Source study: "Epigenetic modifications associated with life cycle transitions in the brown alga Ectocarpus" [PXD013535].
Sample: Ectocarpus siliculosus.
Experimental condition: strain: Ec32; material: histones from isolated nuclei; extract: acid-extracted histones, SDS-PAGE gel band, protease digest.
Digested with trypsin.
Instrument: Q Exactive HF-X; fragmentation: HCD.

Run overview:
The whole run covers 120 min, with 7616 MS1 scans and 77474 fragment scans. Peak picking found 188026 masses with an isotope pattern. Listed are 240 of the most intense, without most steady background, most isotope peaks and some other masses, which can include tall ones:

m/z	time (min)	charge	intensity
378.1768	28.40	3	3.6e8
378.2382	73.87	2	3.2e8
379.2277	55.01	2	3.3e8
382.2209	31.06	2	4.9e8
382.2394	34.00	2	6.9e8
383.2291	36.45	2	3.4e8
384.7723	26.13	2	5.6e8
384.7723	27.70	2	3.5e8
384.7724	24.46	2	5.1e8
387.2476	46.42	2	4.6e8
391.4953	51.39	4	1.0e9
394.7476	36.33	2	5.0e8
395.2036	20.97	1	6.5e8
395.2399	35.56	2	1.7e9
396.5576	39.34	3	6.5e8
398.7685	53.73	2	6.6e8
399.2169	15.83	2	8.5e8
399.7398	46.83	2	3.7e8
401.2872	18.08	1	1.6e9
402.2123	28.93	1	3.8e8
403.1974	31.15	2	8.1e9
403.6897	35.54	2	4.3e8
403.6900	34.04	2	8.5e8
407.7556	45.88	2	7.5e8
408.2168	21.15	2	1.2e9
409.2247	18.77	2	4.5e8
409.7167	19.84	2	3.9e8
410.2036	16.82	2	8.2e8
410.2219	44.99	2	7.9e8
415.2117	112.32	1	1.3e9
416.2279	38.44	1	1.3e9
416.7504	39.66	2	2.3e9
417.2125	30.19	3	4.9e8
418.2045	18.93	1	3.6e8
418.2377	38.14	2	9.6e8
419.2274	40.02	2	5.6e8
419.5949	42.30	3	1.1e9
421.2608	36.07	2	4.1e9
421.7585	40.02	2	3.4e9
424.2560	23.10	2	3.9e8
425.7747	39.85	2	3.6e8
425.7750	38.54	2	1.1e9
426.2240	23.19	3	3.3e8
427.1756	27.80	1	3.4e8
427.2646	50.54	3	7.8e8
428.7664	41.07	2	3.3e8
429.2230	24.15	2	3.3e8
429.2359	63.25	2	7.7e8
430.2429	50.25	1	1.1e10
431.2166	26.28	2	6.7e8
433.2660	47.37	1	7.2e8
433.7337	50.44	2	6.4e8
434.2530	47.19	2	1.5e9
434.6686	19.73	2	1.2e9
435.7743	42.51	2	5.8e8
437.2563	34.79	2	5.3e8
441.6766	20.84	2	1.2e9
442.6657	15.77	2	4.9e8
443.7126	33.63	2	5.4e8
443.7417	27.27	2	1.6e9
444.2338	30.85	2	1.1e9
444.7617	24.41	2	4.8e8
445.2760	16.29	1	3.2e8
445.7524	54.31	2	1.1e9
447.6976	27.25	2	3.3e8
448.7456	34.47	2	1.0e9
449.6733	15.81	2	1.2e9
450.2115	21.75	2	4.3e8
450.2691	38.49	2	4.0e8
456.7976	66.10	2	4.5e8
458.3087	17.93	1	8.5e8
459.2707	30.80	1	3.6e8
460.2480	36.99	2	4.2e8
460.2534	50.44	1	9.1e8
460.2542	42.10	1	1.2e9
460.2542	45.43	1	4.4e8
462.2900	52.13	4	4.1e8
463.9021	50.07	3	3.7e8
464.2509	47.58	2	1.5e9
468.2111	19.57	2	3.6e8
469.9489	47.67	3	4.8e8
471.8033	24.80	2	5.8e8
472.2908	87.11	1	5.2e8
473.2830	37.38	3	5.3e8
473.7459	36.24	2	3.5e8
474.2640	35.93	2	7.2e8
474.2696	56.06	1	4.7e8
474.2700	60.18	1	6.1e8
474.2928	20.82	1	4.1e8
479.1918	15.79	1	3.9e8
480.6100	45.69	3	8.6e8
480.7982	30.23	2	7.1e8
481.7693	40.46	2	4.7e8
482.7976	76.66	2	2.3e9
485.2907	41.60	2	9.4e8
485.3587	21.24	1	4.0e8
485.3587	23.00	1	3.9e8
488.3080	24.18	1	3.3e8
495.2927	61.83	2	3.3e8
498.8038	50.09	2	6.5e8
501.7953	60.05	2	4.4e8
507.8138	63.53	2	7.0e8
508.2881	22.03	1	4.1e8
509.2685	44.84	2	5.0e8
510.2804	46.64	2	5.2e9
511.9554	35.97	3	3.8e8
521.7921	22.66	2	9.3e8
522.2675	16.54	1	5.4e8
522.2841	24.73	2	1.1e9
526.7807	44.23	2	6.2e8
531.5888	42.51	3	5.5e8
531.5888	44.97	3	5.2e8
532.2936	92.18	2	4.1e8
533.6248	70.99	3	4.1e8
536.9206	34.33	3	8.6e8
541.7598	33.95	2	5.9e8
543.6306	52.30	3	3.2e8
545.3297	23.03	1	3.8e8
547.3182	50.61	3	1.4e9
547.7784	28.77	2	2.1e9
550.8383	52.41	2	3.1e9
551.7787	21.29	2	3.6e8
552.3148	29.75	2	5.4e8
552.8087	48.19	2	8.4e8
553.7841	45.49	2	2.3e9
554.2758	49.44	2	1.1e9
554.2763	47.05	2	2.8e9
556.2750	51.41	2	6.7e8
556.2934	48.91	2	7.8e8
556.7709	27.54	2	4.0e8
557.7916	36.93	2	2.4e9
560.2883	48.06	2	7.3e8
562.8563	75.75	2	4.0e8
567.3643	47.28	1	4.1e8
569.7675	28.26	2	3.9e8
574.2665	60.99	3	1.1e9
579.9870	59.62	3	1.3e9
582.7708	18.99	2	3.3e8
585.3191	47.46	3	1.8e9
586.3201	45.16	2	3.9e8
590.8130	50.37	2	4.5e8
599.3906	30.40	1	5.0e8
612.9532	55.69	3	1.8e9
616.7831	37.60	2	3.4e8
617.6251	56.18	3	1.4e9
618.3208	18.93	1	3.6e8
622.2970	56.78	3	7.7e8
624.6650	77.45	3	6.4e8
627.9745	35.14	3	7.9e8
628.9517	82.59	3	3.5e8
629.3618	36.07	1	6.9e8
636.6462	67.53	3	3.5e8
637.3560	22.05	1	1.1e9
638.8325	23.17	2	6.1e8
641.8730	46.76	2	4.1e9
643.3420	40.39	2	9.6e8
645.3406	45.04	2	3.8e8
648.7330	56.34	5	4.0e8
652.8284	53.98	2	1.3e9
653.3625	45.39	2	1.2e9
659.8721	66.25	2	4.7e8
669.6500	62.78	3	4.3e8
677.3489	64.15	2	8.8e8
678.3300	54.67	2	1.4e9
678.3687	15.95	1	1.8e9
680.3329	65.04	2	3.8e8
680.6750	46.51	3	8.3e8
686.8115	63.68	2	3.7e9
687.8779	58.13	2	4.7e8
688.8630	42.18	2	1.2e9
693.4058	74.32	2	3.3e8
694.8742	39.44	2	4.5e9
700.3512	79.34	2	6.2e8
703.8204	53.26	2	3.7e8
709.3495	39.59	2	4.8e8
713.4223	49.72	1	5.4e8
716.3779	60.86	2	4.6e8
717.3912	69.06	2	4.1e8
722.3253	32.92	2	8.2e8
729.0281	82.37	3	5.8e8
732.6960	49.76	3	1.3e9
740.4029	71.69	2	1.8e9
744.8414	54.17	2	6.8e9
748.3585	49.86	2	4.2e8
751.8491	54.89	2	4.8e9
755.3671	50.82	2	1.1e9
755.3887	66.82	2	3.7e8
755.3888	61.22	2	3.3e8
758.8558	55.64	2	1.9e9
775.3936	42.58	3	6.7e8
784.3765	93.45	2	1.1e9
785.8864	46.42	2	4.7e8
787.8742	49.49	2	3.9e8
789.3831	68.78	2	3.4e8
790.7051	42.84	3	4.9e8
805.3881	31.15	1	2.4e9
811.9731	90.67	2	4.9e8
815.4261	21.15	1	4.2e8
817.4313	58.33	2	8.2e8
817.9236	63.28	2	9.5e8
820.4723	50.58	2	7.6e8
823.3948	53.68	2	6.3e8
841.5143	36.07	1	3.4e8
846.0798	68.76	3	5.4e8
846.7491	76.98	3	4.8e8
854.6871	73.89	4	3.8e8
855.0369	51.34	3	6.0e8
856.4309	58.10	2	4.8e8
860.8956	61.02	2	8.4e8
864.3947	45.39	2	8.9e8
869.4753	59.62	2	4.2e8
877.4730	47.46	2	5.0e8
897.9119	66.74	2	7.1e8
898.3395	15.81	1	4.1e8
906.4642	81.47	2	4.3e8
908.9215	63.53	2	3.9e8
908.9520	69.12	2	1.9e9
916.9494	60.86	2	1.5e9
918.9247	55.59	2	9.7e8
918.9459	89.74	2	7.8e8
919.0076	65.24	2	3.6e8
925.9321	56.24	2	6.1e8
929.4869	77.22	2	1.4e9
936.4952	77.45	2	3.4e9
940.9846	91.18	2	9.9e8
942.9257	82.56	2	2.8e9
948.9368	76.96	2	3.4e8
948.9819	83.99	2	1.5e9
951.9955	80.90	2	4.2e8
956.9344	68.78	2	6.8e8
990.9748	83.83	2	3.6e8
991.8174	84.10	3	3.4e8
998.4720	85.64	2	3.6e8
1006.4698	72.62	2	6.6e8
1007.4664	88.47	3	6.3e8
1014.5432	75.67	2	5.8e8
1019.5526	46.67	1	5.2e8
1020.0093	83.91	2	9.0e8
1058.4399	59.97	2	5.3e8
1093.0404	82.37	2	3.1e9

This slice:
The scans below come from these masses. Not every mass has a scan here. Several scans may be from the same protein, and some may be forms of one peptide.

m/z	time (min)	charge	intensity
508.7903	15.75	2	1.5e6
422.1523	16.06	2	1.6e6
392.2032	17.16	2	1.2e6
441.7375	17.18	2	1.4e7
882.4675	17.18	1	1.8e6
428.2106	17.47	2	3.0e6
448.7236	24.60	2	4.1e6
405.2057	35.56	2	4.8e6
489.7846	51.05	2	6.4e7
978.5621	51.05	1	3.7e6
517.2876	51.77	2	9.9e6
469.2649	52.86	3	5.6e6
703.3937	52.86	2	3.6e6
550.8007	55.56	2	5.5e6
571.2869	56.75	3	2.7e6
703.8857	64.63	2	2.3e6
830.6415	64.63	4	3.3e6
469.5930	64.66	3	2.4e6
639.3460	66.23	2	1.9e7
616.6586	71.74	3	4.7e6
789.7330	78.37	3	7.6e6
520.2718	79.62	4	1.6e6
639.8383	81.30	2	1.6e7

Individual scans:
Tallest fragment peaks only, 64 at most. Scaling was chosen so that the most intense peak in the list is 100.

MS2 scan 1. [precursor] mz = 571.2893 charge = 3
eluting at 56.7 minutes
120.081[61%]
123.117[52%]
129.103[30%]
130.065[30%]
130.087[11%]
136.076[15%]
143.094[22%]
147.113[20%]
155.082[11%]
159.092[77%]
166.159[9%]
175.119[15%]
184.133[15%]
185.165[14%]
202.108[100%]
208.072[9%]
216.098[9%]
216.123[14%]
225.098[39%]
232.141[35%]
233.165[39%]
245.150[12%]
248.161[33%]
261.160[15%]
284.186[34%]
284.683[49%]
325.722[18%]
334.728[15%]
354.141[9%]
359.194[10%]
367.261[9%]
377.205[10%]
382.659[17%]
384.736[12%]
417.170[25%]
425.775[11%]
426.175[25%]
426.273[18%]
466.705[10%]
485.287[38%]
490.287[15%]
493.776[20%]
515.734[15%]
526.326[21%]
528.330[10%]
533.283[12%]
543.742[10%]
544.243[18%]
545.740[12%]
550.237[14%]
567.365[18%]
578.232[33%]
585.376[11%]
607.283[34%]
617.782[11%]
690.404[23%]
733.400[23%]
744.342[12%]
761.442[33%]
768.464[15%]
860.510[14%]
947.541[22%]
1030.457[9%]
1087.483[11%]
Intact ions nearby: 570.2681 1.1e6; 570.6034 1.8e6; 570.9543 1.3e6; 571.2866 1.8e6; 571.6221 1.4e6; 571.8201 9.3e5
Ion assignments: y1 at 147.113; y2 at 248.161; y3 at 377.205; y4 at 490.287; y6 at 690.404; y7 at 761.442; y8 at 860.510; y9 at 947.541; b2 at 225.098; b5 at 578.232; b6^2 at 382.659; b7^2 at 426.175; y1-18 at 129.103; y1-17 at 130.087; y3-18 at 359.194; b7-18^2 at 417.170; b8-18^2 at 466.705; b10-18^2 at 545.740; a5 at 550.237; int. HTD at 354.141; W immonium at 159.092
Top hit: SHTDHWSVASLLETK via the M+1 peak
Posterior probability: 0.99

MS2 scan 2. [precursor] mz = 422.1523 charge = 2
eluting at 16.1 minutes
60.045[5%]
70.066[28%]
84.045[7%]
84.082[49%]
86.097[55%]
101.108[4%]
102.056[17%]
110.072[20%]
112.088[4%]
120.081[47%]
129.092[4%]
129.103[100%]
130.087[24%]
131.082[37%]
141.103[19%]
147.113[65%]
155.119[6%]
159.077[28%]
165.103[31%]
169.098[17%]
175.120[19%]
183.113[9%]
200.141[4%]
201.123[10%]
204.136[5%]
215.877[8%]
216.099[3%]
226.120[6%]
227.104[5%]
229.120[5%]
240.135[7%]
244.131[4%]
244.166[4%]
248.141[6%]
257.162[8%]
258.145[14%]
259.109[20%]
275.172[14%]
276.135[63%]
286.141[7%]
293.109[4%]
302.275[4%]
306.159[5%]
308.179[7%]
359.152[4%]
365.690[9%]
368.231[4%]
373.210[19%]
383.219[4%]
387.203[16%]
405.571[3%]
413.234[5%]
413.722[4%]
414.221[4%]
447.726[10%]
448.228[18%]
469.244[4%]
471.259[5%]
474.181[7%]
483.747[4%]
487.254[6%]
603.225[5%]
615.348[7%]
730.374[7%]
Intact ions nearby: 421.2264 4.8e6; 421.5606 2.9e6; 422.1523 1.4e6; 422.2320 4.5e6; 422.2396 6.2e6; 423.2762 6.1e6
Ion assignments: no ion series assigned
Top hit: no peptide assigned
A peptide near this m/z would explain some peaks: LDKNPEK, charge 2, m/z 422.23; its peaks: y1 at 147.113; b2 at 229.120; y3 at 373.210; b4 at 471.259; y4 at 487.254; y5 at 615.348; y6 at 730.374

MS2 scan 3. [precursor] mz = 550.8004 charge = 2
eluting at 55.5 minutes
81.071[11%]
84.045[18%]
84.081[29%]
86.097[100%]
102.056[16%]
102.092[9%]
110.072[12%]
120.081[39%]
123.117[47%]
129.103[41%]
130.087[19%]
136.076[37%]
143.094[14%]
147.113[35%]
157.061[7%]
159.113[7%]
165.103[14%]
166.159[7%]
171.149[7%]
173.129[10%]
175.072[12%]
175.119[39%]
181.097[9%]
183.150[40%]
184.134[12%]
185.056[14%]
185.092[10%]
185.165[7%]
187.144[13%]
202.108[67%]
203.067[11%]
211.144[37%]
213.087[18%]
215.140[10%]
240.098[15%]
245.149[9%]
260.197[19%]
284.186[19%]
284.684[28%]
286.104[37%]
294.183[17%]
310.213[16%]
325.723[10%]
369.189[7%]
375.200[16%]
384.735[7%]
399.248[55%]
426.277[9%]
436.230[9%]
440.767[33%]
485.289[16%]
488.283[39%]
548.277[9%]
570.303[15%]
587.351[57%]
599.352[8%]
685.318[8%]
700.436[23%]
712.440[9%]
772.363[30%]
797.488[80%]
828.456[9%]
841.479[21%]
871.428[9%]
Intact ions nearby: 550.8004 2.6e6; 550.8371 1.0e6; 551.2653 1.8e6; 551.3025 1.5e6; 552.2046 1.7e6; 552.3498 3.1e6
Ion assignments: y1 at 175.119; y3 at 375.200; y4 at 488.283; y5 at 587.351; y5^2 at 294.183; y6 at 700.436; y7 at 797.488; y7^2 at 399.248; b2 at 203.067; y8-18^2 at 440.767; b2-18 at 185.056; b3-18 at 286.104; a2 at 175.072; int. PLV at 310.213; E-18 immonium at 84.045; L/I immonium at 86.097; E immonium at 102.056
Top hit: DSTPLVLAER
Posterior probability: 0.99

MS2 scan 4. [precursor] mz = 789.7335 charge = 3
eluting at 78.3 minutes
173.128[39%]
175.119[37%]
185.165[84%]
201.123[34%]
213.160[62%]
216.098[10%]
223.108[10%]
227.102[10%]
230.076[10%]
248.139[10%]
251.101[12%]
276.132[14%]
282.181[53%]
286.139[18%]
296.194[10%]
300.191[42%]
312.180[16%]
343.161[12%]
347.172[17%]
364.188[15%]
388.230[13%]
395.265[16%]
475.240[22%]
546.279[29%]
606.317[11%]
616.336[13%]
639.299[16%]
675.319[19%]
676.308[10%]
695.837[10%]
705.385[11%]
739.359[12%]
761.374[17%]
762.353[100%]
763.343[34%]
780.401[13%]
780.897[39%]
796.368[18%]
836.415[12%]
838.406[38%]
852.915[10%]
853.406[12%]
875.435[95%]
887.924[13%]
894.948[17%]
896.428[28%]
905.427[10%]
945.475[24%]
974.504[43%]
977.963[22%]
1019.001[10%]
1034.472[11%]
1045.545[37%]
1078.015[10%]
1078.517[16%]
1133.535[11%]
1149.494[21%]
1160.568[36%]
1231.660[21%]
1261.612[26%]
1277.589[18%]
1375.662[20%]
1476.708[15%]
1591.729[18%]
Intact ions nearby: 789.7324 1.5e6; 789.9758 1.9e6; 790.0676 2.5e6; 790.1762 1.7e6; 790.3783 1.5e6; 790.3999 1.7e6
Ion assignments: y1 at 175.119; y2 at 312.180; y3 at 475.240; y4 at 546.279; y5 at 675.319; y6 at 762.353; y7 at 875.435; y8 at 974.504; y9 at 1045.545; y10 at 1160.568; y11 at 1261.612; y12 at 1375.662; y13 at 1476.708; y14 at 1591.729; y14^2 at 796.368; y15^2 at 852.915; y16^2 at 896.428; y17^2 at 977.963; y19^2 at 1078.015; b2 at 213.160; b3 at 300.191; y16-17^2 at 887.924; b3-18 at 282.181; b4-18 at 395.265; a2 at 185.165; int. LS-28 at 173.128; int. LS at 201.123; int. TN at 216.098; int. YS-28 at 223.108; int. YS at 251.101; int. DAV at 286.139; int. SLY at 364.188; y19^2 isotope at 1078.517
Top hit: VLSLYSLDTNTDAVISEAYHR
Posterior probability: 0.99

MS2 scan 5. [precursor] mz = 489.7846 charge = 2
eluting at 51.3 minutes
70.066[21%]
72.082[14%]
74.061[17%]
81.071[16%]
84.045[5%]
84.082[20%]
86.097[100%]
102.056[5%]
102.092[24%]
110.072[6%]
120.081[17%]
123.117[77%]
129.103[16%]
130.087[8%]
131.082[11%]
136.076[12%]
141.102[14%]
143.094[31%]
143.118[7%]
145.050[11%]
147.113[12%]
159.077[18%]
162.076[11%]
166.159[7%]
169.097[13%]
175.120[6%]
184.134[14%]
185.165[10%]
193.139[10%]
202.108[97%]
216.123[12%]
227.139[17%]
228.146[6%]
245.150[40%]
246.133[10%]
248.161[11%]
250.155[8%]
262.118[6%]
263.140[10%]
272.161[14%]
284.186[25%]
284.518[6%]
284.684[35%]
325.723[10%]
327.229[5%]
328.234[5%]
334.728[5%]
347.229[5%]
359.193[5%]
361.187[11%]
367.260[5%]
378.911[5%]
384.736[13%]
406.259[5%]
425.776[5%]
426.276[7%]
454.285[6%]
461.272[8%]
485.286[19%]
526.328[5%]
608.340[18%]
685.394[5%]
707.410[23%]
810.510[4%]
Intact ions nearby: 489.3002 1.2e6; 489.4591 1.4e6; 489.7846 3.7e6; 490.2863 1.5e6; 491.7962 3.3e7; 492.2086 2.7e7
Ion assignments: y1 at 147.113; y2 at 248.161; y3 at 347.229; y4 at 461.272; y5 at 608.340; y6 at 707.410; b2 at 159.077; b3 at 272.161; y1-18 at 129.103; y1-17 at 130.087; a1 at 74.061; a2 at 131.082; int. VFN at 361.187; V immonium at 72.082; K-17 immonium at 84.082; L/I immonium at 86.097; F immonium at 120.081
Top hit: TGIVFNVTK
Posterior probability: 0.99

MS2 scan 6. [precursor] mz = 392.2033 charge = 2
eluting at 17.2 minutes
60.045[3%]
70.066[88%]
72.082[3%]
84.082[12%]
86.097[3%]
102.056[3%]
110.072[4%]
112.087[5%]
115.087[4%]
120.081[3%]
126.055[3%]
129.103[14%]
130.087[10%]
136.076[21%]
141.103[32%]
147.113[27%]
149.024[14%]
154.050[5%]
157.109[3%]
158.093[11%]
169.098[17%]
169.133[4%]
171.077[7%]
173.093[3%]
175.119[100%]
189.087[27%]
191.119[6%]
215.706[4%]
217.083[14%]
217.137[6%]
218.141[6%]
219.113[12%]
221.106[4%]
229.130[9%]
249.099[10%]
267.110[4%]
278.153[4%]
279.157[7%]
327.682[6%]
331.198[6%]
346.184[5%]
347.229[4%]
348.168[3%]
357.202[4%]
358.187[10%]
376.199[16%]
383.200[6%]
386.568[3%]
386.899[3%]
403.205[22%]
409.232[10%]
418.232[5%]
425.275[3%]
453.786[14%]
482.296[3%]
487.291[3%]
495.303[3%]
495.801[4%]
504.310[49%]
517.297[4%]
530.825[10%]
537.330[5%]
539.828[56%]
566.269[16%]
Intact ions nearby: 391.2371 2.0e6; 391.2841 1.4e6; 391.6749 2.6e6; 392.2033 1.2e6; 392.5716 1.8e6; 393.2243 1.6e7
Ion assignments: y1 at 147.113; y3 at 331.198; y4 at 418.232; y5 at 517.297; y6^2 at 327.682; b2 at 267.110; y1-18 at 129.103; y1-17 at 130.087; b2-18 at 249.099; b3-18 at 348.168; a1 at 102.056; precursor-18^2 at 383.200; S immonium at 60.045; P immonium at 70.066; V immonium at 72.082; K-17 immonium at 84.082; H immonium at 110.072
Top hit: EHVSPSK
Posterior probability: 0.80

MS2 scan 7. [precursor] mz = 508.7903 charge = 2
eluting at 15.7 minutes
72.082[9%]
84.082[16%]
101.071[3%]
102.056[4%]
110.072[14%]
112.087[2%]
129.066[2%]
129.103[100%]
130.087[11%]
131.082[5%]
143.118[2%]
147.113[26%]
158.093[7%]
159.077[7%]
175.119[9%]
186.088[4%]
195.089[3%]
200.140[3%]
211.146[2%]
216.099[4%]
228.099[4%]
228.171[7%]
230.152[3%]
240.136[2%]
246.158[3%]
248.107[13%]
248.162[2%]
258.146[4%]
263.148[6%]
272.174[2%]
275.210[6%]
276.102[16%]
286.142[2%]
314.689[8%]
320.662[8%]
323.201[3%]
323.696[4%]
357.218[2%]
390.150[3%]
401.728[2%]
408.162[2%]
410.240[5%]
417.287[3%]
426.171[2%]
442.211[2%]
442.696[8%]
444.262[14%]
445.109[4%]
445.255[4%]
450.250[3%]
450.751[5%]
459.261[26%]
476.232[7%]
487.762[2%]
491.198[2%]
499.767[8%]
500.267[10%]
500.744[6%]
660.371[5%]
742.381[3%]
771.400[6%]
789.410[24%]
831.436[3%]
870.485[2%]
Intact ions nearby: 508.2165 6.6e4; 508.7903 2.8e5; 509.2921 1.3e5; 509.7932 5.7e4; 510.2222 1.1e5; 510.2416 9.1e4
Ion assignments: y1 at 147.113; y2 at 275.210; y4 at 417.287; y6 at 660.371; y7 at 789.410; y8^2 at 459.261; b2 at 228.171; b3 at 357.218; b7 at 742.381; b8 at 870.485; y1-18 at 129.103; y1-17 at 130.087; y7-18 at 771.400; y8-18^2 at 450.250; y8-17^2 at 450.751; b2-17 at 211.146; V immonium at 72.082; K-17 immonium at 84.082; E immonium at 102.056
Top hit: VKENEAAKK
Posterior probability: 0.99

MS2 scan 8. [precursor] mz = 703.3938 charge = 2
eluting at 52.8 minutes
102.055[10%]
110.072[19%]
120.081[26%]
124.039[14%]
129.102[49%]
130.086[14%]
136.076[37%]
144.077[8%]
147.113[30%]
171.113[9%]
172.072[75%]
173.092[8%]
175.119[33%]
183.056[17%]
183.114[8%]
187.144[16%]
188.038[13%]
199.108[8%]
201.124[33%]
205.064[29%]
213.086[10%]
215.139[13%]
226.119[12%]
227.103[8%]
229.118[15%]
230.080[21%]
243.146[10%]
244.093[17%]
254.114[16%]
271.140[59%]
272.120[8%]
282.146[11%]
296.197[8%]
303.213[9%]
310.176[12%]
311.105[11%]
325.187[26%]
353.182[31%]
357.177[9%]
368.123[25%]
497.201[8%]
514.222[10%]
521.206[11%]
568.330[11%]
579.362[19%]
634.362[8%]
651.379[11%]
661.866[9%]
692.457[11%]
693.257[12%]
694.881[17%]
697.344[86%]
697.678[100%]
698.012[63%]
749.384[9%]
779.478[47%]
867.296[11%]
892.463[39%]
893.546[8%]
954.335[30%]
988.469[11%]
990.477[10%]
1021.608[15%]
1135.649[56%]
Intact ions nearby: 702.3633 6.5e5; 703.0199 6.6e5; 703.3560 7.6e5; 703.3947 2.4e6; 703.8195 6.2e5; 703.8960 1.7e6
Ion assignments: y1 at 147.113; y2 at 303.213; y4 at 579.362; y6 at 779.478; y8 at 1021.608; y9 at 1135.649; y9^2 at 568.330; b2 at 172.072; b3 at 271.140; b5 at 514.222; b9 at 990.477; y1-18 at 129.102; y1-17 at 130.086; b3-17 at 254.114; b5-17 at 497.201; a2 at 144.077; a3 at 243.146; precursor-17^2 at 694.881; int. NEL at 357.177; E immonium at 102.055; Y immonium at 136.076
Top hit: NGVNELSIYLRK
Posterior probability: 0.99

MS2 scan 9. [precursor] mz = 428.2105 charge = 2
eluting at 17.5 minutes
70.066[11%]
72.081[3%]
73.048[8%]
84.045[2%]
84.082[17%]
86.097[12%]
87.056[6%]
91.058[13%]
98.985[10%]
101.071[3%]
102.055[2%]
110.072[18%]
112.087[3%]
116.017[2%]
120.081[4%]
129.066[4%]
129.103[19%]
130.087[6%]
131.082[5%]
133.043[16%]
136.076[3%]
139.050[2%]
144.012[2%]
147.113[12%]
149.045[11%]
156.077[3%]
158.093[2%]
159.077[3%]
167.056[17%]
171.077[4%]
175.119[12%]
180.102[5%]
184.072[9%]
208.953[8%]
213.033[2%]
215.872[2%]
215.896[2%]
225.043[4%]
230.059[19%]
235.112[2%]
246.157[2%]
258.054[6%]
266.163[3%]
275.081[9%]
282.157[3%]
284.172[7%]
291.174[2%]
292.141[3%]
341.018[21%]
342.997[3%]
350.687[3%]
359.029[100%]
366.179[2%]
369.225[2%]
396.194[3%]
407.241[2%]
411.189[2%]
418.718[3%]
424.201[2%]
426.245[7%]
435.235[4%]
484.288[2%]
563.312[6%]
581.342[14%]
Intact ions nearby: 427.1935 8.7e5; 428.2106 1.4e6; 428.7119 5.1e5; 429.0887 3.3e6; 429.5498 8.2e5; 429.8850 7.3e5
Ion assignments: y1 at 147.113; y2 at 284.172; y4 at 484.288; y5 at 581.342; y5^2 at 291.174; b2 at 275.081; y1-18 at 129.103; y1-17 at 130.087; y2-18 at 266.163; b2-17 at 258.054; a1 at 133.043; int. PSIH at 435.235; P immonium at 70.066; K-17 immonium at 84.082; L/I immonium at 86.097; N immonium at 87.056; H immonium at 110.072
Top hit: C(+57.02)NPSIHK
Posterior probability: 0.95

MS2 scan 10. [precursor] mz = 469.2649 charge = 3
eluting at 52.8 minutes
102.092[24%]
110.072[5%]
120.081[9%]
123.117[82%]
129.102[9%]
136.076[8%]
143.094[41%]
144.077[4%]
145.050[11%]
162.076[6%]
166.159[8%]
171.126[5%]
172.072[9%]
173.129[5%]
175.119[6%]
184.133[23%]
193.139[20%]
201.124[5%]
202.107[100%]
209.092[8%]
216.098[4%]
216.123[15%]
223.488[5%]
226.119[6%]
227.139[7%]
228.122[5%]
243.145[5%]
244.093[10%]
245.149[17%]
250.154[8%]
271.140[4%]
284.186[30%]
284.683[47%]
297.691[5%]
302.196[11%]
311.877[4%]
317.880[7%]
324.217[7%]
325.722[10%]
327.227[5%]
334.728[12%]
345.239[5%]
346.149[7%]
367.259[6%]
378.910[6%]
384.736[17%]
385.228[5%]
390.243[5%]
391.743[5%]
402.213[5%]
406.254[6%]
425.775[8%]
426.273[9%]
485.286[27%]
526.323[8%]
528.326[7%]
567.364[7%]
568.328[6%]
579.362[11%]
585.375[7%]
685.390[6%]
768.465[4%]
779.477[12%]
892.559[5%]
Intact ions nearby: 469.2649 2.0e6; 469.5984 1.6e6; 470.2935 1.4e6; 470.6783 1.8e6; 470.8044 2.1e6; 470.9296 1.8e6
Same neutral mass as scan 8, in a different charge state and at about the same time. Recurring here: that scan's b2, b3, y4, y6 and y9^2.
Ion assignments: y4 at 579.362; y6 at 779.477; y6^2 at 390.243; y7 at 892.559; y9^2 at 568.328; b2 at 172.072; b3 at 271.140; y1-18 at 129.102; a2 at 144.077; a3 at 243.145; Y immonium at 136.076
Top hit: NGVNELSIYLRK
Posterior probability: 0.90

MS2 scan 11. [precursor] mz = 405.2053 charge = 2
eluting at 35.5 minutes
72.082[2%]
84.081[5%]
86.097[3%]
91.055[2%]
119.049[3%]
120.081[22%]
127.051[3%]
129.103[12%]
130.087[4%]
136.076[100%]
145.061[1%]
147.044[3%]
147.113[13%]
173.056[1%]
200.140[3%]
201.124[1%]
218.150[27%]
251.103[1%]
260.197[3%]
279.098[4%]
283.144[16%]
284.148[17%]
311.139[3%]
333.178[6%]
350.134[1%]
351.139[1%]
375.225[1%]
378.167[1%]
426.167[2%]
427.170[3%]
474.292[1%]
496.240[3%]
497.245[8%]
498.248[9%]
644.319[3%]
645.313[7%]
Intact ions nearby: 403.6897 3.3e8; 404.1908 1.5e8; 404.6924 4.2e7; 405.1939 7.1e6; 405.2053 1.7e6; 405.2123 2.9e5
Ion assignments: y1 at 147.113; y2 at 260.197; y3 at 375.225; y4 at 474.292; b2 at 173.056; y1-18 at 129.103; y1-17 at 130.087; a2 at 145.061; int. DY-28 at 251.103; int. DY at 279.098; int. DYV at 378.167; V immonium at 72.082; K-17 immonium at 84.081; L/I immonium at 86.097; Y immonium at 136.076
Top hit: GDYVDIK
Posterior probability: 0.90

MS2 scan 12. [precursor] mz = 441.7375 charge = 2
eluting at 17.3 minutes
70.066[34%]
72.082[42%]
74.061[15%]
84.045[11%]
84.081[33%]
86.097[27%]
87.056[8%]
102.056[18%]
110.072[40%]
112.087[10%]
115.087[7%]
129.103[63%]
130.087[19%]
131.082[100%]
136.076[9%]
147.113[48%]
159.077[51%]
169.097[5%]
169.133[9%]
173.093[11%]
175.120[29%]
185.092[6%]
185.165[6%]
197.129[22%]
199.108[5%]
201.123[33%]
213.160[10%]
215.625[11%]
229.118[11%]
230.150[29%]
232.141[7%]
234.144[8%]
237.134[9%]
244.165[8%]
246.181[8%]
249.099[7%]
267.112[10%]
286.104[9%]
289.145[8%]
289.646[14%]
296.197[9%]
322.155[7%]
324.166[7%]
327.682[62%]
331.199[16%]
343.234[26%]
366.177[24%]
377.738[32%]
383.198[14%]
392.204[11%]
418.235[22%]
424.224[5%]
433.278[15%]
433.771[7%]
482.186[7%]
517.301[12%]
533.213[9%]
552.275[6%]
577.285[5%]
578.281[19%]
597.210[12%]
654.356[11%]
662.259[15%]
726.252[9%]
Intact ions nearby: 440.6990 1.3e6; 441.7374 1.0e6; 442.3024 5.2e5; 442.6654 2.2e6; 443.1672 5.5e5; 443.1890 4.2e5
Ion assignments: y1 at 147.113; y2 at 234.144; y3 at 331.199; y4 at 418.235; y5 at 517.301; y6 at 654.356; y6^2 at 327.682; y7^2 at 392.204; b2 at 229.118; b3 at 366.177; b5 at 552.275; y1-18 at 129.103; y1-17 at 130.087; y7-18^2 at 383.198; a2 at 201.123; int. HVS at 324.166; P immonium at 70.066; V immonium at 72.082; E-18 immonium at 84.045; K-17 immonium at 84.081; E immonium at 102.056; H immonium at 110.072
Top hit: VEHVSPSK
Posterior probability: 0.99

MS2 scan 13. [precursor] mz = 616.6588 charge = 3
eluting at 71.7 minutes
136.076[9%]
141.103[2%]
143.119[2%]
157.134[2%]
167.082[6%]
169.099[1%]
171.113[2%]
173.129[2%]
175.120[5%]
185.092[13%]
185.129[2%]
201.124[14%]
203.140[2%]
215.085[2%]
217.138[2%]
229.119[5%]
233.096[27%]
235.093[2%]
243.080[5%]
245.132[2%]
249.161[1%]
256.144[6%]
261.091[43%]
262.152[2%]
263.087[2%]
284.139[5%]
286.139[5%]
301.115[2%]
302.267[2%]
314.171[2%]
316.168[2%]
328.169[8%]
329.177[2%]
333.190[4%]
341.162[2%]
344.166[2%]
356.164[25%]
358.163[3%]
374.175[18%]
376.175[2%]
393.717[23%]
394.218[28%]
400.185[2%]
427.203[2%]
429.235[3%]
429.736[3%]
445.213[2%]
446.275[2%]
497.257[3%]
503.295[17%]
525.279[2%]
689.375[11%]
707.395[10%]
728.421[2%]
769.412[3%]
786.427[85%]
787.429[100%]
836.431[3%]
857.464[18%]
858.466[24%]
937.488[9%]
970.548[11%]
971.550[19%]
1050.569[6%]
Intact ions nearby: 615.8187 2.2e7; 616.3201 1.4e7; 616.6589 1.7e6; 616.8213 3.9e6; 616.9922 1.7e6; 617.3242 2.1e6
Ion assignments: no ion series assigned
Top hit: not identified
A peptide near this m/z would explain some peaks: EMLAPWGLASR, charge 2, m/z 615.82; its peaks: y1 at 175.120; b2 at 261.091; y2 at 262.152; y3 at 333.190; b3 at 374.175; b4 at 445.213; y4 at 446.275; y5 at 503.295; y6 at 689.375; y7 at 786.427; y8 at 857.464; y9 at 970.548

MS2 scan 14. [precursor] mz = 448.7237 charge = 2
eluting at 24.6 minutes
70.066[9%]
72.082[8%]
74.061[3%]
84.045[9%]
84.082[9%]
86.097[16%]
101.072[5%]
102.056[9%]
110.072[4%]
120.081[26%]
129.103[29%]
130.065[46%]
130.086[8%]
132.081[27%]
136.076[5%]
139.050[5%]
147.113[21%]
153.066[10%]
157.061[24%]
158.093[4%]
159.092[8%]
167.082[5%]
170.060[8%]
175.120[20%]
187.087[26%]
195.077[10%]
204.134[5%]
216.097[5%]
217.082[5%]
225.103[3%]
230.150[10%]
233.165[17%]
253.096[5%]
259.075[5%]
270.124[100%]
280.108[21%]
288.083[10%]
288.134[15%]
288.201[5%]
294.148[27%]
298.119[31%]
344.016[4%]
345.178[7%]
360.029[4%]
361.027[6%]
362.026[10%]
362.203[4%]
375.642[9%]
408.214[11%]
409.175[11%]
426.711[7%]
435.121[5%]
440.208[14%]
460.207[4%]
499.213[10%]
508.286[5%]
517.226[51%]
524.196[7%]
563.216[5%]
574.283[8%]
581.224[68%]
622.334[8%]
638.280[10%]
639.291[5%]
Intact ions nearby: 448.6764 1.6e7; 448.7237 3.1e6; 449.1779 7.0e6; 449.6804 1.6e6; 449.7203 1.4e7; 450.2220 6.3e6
Ion assignments: y1 at 175.120; y5 at 639.291; y1-17 at 158.093; a1 at 74.061; precursor-17^2 at 440.208; F immonium at 120.081
Top hit: TRDMFAR
Posterior probability: 0.90

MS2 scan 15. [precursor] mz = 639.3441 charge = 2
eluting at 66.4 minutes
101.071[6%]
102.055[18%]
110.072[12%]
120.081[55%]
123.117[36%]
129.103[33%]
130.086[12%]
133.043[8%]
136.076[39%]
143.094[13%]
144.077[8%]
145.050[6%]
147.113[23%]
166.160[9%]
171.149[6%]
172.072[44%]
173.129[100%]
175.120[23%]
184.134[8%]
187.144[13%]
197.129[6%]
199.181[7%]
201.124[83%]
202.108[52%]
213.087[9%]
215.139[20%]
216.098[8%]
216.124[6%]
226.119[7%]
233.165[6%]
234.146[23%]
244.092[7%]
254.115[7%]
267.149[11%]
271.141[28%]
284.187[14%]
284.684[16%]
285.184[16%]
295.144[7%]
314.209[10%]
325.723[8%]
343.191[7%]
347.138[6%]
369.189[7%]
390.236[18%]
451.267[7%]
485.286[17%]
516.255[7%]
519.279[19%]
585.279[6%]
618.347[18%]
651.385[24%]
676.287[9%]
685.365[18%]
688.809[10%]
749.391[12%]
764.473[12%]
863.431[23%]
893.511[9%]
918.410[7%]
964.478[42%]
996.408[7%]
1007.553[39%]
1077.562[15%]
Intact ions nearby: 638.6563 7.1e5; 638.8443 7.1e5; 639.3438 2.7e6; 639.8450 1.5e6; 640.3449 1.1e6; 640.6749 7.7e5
Against scan 10, this peptide measures about 128.10 Da lighter. The peaks in common include scan 10's b2 and b3. Shifted by that mass: scan 10's y4 to 451.267 (y3 here), y6 to 651.385 (y5 here), y7 to 764.473 (y6 here).
Ion assignments: y1 at 175.120; y3 at 451.267; y5 at 651.385; y6 at 764.473; y7 at 893.511; y8 at 1007.553; b2 at 172.072; b3 at 271.141; b3-17 at 254.115; a2 at 144.077; int. LSI at 314.209; E immonium at 102.055; Y immonium at 136.076
Top hit: NGVNELSIYLR
Posterior probability: 0.99

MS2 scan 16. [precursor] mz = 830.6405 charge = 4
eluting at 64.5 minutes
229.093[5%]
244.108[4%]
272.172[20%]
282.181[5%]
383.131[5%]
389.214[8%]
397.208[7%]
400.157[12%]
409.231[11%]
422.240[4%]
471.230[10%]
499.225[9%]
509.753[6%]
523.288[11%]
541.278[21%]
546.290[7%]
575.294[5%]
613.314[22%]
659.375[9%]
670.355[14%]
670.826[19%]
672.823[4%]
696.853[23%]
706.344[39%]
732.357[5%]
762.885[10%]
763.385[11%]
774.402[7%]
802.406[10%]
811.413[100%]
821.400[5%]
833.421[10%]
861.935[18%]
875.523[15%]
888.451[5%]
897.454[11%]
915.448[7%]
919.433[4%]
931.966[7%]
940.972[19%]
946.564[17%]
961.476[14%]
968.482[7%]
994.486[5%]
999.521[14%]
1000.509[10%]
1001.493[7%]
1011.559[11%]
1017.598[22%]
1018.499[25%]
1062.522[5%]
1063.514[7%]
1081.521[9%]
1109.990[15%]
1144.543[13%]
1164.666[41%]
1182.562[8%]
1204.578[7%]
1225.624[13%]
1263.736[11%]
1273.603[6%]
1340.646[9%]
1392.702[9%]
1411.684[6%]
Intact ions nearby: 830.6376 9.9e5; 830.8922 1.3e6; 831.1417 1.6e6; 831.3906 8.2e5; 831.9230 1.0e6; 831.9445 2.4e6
Ion assignments: no ion series assigned
Top hit: unidentified

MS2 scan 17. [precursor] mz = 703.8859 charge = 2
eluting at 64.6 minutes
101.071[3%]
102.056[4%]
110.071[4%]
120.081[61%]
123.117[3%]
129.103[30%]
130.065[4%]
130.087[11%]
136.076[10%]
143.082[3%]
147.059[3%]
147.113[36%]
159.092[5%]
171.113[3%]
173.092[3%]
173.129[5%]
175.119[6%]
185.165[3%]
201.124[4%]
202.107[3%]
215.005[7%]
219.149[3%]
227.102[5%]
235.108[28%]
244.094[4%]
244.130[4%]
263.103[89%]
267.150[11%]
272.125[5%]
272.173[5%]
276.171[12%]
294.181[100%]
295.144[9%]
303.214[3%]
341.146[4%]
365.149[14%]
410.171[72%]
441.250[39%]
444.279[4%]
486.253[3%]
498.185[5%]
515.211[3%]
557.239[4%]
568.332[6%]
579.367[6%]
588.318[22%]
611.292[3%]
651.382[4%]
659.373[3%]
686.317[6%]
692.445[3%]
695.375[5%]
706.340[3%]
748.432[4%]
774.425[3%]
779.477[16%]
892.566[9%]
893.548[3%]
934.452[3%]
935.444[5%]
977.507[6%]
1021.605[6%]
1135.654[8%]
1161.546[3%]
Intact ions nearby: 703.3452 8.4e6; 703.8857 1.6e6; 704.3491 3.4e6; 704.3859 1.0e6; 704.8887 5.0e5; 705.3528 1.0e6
Relative to scan 8, this peptide measures about 0.98 Da heavier. Recurring here: that scan's y1, y2, y4, y6, y8, y9 and y9^2. Moved by the same mass: that scan's b3 to 272.125, b5 to 515.211.
Ion assignments: y1 at 147.113; y2 at 303.214; y4 at 579.367; y5 at 692.445; y6 at 779.477; y7 at 892.566; y8 at 1021.605; y9 at 1135.654; y9^2 at 568.332; b3 at 272.125; b5 at 515.211; y1-18 at 129.103; y1-17 at 130.087; b5-17 at 498.185; a3 at 244.130; precursor-17^2 at 695.375; E immonium at 102.056; Y immonium at 136.076
Top hit: N(+0.98)GVNELSIYLRK
Posterior probability: 0.95

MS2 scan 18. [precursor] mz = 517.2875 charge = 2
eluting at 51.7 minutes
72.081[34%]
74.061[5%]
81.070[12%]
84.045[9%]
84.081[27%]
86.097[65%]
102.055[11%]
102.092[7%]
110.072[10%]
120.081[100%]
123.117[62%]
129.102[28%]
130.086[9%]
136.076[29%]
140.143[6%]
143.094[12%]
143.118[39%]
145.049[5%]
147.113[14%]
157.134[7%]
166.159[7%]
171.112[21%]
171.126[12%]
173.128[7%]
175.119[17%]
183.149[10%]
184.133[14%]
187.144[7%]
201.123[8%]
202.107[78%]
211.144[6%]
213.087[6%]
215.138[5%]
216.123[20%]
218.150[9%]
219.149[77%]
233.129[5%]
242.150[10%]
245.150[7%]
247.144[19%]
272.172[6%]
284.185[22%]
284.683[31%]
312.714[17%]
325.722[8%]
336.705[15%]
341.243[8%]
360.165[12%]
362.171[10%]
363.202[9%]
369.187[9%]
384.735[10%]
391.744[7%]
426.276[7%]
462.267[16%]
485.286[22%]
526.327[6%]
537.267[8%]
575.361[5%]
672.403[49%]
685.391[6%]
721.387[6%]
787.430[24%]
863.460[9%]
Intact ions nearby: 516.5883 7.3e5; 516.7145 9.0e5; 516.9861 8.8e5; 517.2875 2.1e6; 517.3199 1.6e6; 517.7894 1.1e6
Ion assignments: y1 at 175.119; y3 at 363.202; y4 at 462.267; y6 at 672.403; y6^2 at 336.705; y7 at 787.430; b2 at 247.144; b3 at 362.171; a2 at 219.149; V immonium at 72.081; T immonium at 74.061; L/I immonium at 86.097; F immonium at 120.081
Top hit: FVDPIVSTR
Posterior probability: 0.99

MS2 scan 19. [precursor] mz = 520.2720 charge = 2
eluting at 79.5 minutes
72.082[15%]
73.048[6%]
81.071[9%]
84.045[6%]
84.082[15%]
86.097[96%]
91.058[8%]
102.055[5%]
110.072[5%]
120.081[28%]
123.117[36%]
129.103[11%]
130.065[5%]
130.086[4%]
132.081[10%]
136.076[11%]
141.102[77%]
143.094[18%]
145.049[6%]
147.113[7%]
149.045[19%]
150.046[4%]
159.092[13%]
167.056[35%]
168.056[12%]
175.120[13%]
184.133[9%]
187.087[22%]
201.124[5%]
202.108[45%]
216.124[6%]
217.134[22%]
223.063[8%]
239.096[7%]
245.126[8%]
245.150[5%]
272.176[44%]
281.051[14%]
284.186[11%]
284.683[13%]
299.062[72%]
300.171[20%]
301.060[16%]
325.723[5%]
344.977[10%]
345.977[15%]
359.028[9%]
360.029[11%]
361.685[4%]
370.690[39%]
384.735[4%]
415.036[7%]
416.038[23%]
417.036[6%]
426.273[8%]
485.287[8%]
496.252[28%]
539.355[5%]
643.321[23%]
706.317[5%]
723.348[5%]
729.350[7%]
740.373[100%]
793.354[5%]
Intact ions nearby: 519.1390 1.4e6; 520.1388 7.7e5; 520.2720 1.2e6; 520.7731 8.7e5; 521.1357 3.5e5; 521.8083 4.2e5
Ion assignments: y1 at 175.120; y4 at 496.252; y5 at 643.321; y6 at 740.373; y6^2 at 370.690; b2 at 300.171; y6-17 at 723.348; y6-18^2 at 361.685; a2 at 272.176; L/I immonium at 86.097; F immonium at 120.081; W immonium at 159.092
Top hit: LWPFSSFR
Posterior probability: 0.65

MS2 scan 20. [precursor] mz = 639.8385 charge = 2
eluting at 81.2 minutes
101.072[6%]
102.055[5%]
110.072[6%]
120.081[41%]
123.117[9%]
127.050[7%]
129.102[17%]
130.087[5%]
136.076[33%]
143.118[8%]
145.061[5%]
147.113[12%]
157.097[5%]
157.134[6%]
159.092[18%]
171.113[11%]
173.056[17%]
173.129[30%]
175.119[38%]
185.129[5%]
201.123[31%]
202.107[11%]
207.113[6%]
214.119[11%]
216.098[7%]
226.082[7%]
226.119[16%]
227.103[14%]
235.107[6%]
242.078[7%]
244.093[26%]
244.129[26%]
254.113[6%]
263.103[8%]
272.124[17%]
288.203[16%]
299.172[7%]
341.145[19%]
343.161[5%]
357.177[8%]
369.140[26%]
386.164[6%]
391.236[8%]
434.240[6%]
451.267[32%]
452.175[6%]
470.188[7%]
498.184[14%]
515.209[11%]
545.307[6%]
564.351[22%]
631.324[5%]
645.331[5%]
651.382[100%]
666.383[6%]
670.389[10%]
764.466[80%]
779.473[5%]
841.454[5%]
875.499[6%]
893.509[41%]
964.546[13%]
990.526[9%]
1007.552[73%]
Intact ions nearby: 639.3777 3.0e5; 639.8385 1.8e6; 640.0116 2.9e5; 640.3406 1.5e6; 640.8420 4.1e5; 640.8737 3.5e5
Relative to scan 15, the neutral mass is about 0.99 Da heavier. Recurring here: that scan's y1, y3, y5, y6, y7 and y8. Shifted by that mass: that scan's b2 to 173.056, b3 to 272.124.
Ion assignments: y1 at 175.119; y2 at 288.203; y3 at 451.267; y4 at 564.351; y5 at 651.382; y6 at 764.466; y7 at 893.509; y8 at 1007.552; b2 at 173.056; b3 at 272.124; b4 at 386.164; b5 at 515.209; y3-17 at 434.240; y7-18 at 875.499; y8-17 at 990.526; b3-18 at 254.113; b4-17 at 369.140; b5-17 at 498.184; a2 at 145.061; a3 at 244.129; precursor-17^2 at 631.324; int. GV-28 at 129.102; int. GV at 157.097; int. LS-28 at 173.129; int. LS at 201.123; int. VN at 214.119; int. NE-28 at 216.098; int. NE-18 at 226.082; int. NE at 244.093; int. VNE at 343.161; int. NEL at 357.177; E immonium at 102.055; Y immonium at 136.076
Top hit: N(+0.98)GVNELSIYLR
Posterior probability: 0.98

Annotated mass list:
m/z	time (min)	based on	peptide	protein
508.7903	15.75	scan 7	VKENEAAKK	60S ribosomal protein L21 (D8LFN3)
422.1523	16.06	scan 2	unassigned	-
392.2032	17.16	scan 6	EHVSPSK (uncertain)	60S ribosomal protein L21 (D8LFN3), if the peptide is right
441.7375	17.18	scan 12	VEHVSPSK	60S ribosomal protein L21 (D8LFN3)
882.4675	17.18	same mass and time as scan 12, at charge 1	VEHVSPSK	60S ribosomal protein L21 (D8LFN3)
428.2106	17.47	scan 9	C(+57.02)NPSIHK	60S ribosomal protein L21 (D8LFN3)
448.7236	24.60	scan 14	TRDMFAR	60S ribosomal protein L21 (D8LFN3)
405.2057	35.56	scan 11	GDYVDIK	60S ribosomal protein L21 (D8LFN3)
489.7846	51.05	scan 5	TGIVFNVTK	60S ribosomal protein L21 (D8LFN3)
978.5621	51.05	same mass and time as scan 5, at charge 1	TGIVFNVTK	60S ribosomal protein L21 (D8LFN3)
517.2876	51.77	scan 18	FVDPIVSTR	SnoaL-like domain-containing protein (D7FMF8)
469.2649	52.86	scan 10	NGVNELSIYLRK	60S ribosomal protein L21 (D8LFN3)
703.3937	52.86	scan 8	NGVNELSIYLRK	60S ribosomal protein L21 (D8LFN3)
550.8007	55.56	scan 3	DSTPLVLAER	SnoaL-like domain-containing protein (D7FMF8)
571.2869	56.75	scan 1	SHTDHWSVASLLETK via the M+1 peak	SnoaL-like domain-containing protein (D7FMF8)
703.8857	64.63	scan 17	N(+0.98)GVNELSIYLRK	60S ribosomal protein L21 (D8LFN3)
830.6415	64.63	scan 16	unassigned	-
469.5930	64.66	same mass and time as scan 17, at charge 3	N(+0.98)GVNELSIYLRK	60S ribosomal protein L21 (D8LFN3)
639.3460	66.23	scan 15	NGVNELSIYLR	60S ribosomal protein L21 (D8LFN3)
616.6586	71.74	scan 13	unassigned	-
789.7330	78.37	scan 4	VLSLYSLDTNTDAVISEAYHR	SnoaL-like domain-containing protein (D7FMF8)
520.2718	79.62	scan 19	LWPFSSFR (uncertain)	SnoaL-like domain-containing protein (D7FMF8), if the peptide is right
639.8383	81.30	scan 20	N(+0.98)GVNELSIYLR	60S ribosomal protein L21 (D8LFN3)

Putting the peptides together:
- Scans 1, 3, 4 and 18: 4 peptides of SnoaL-like domain-containing protein (Esi_0169_0042, D7FMF8). These scans cover residues 22-42, 46-54, 125-139 and 165-174 of its 192 residues. Scan 19 may belong here too.
- Scans 5, 7, 8, 9, 10, 11, 12, 14, 15, 17 and 20: 8 peptides of 60S ribosomal protein L21 (Esi_0015_0162, D8LFN3). These scans cover residues 11-17, 22-33, 37-50, 61-69, 93-100 and 109-117 of its 125 residues. Scan 6 may belong here too.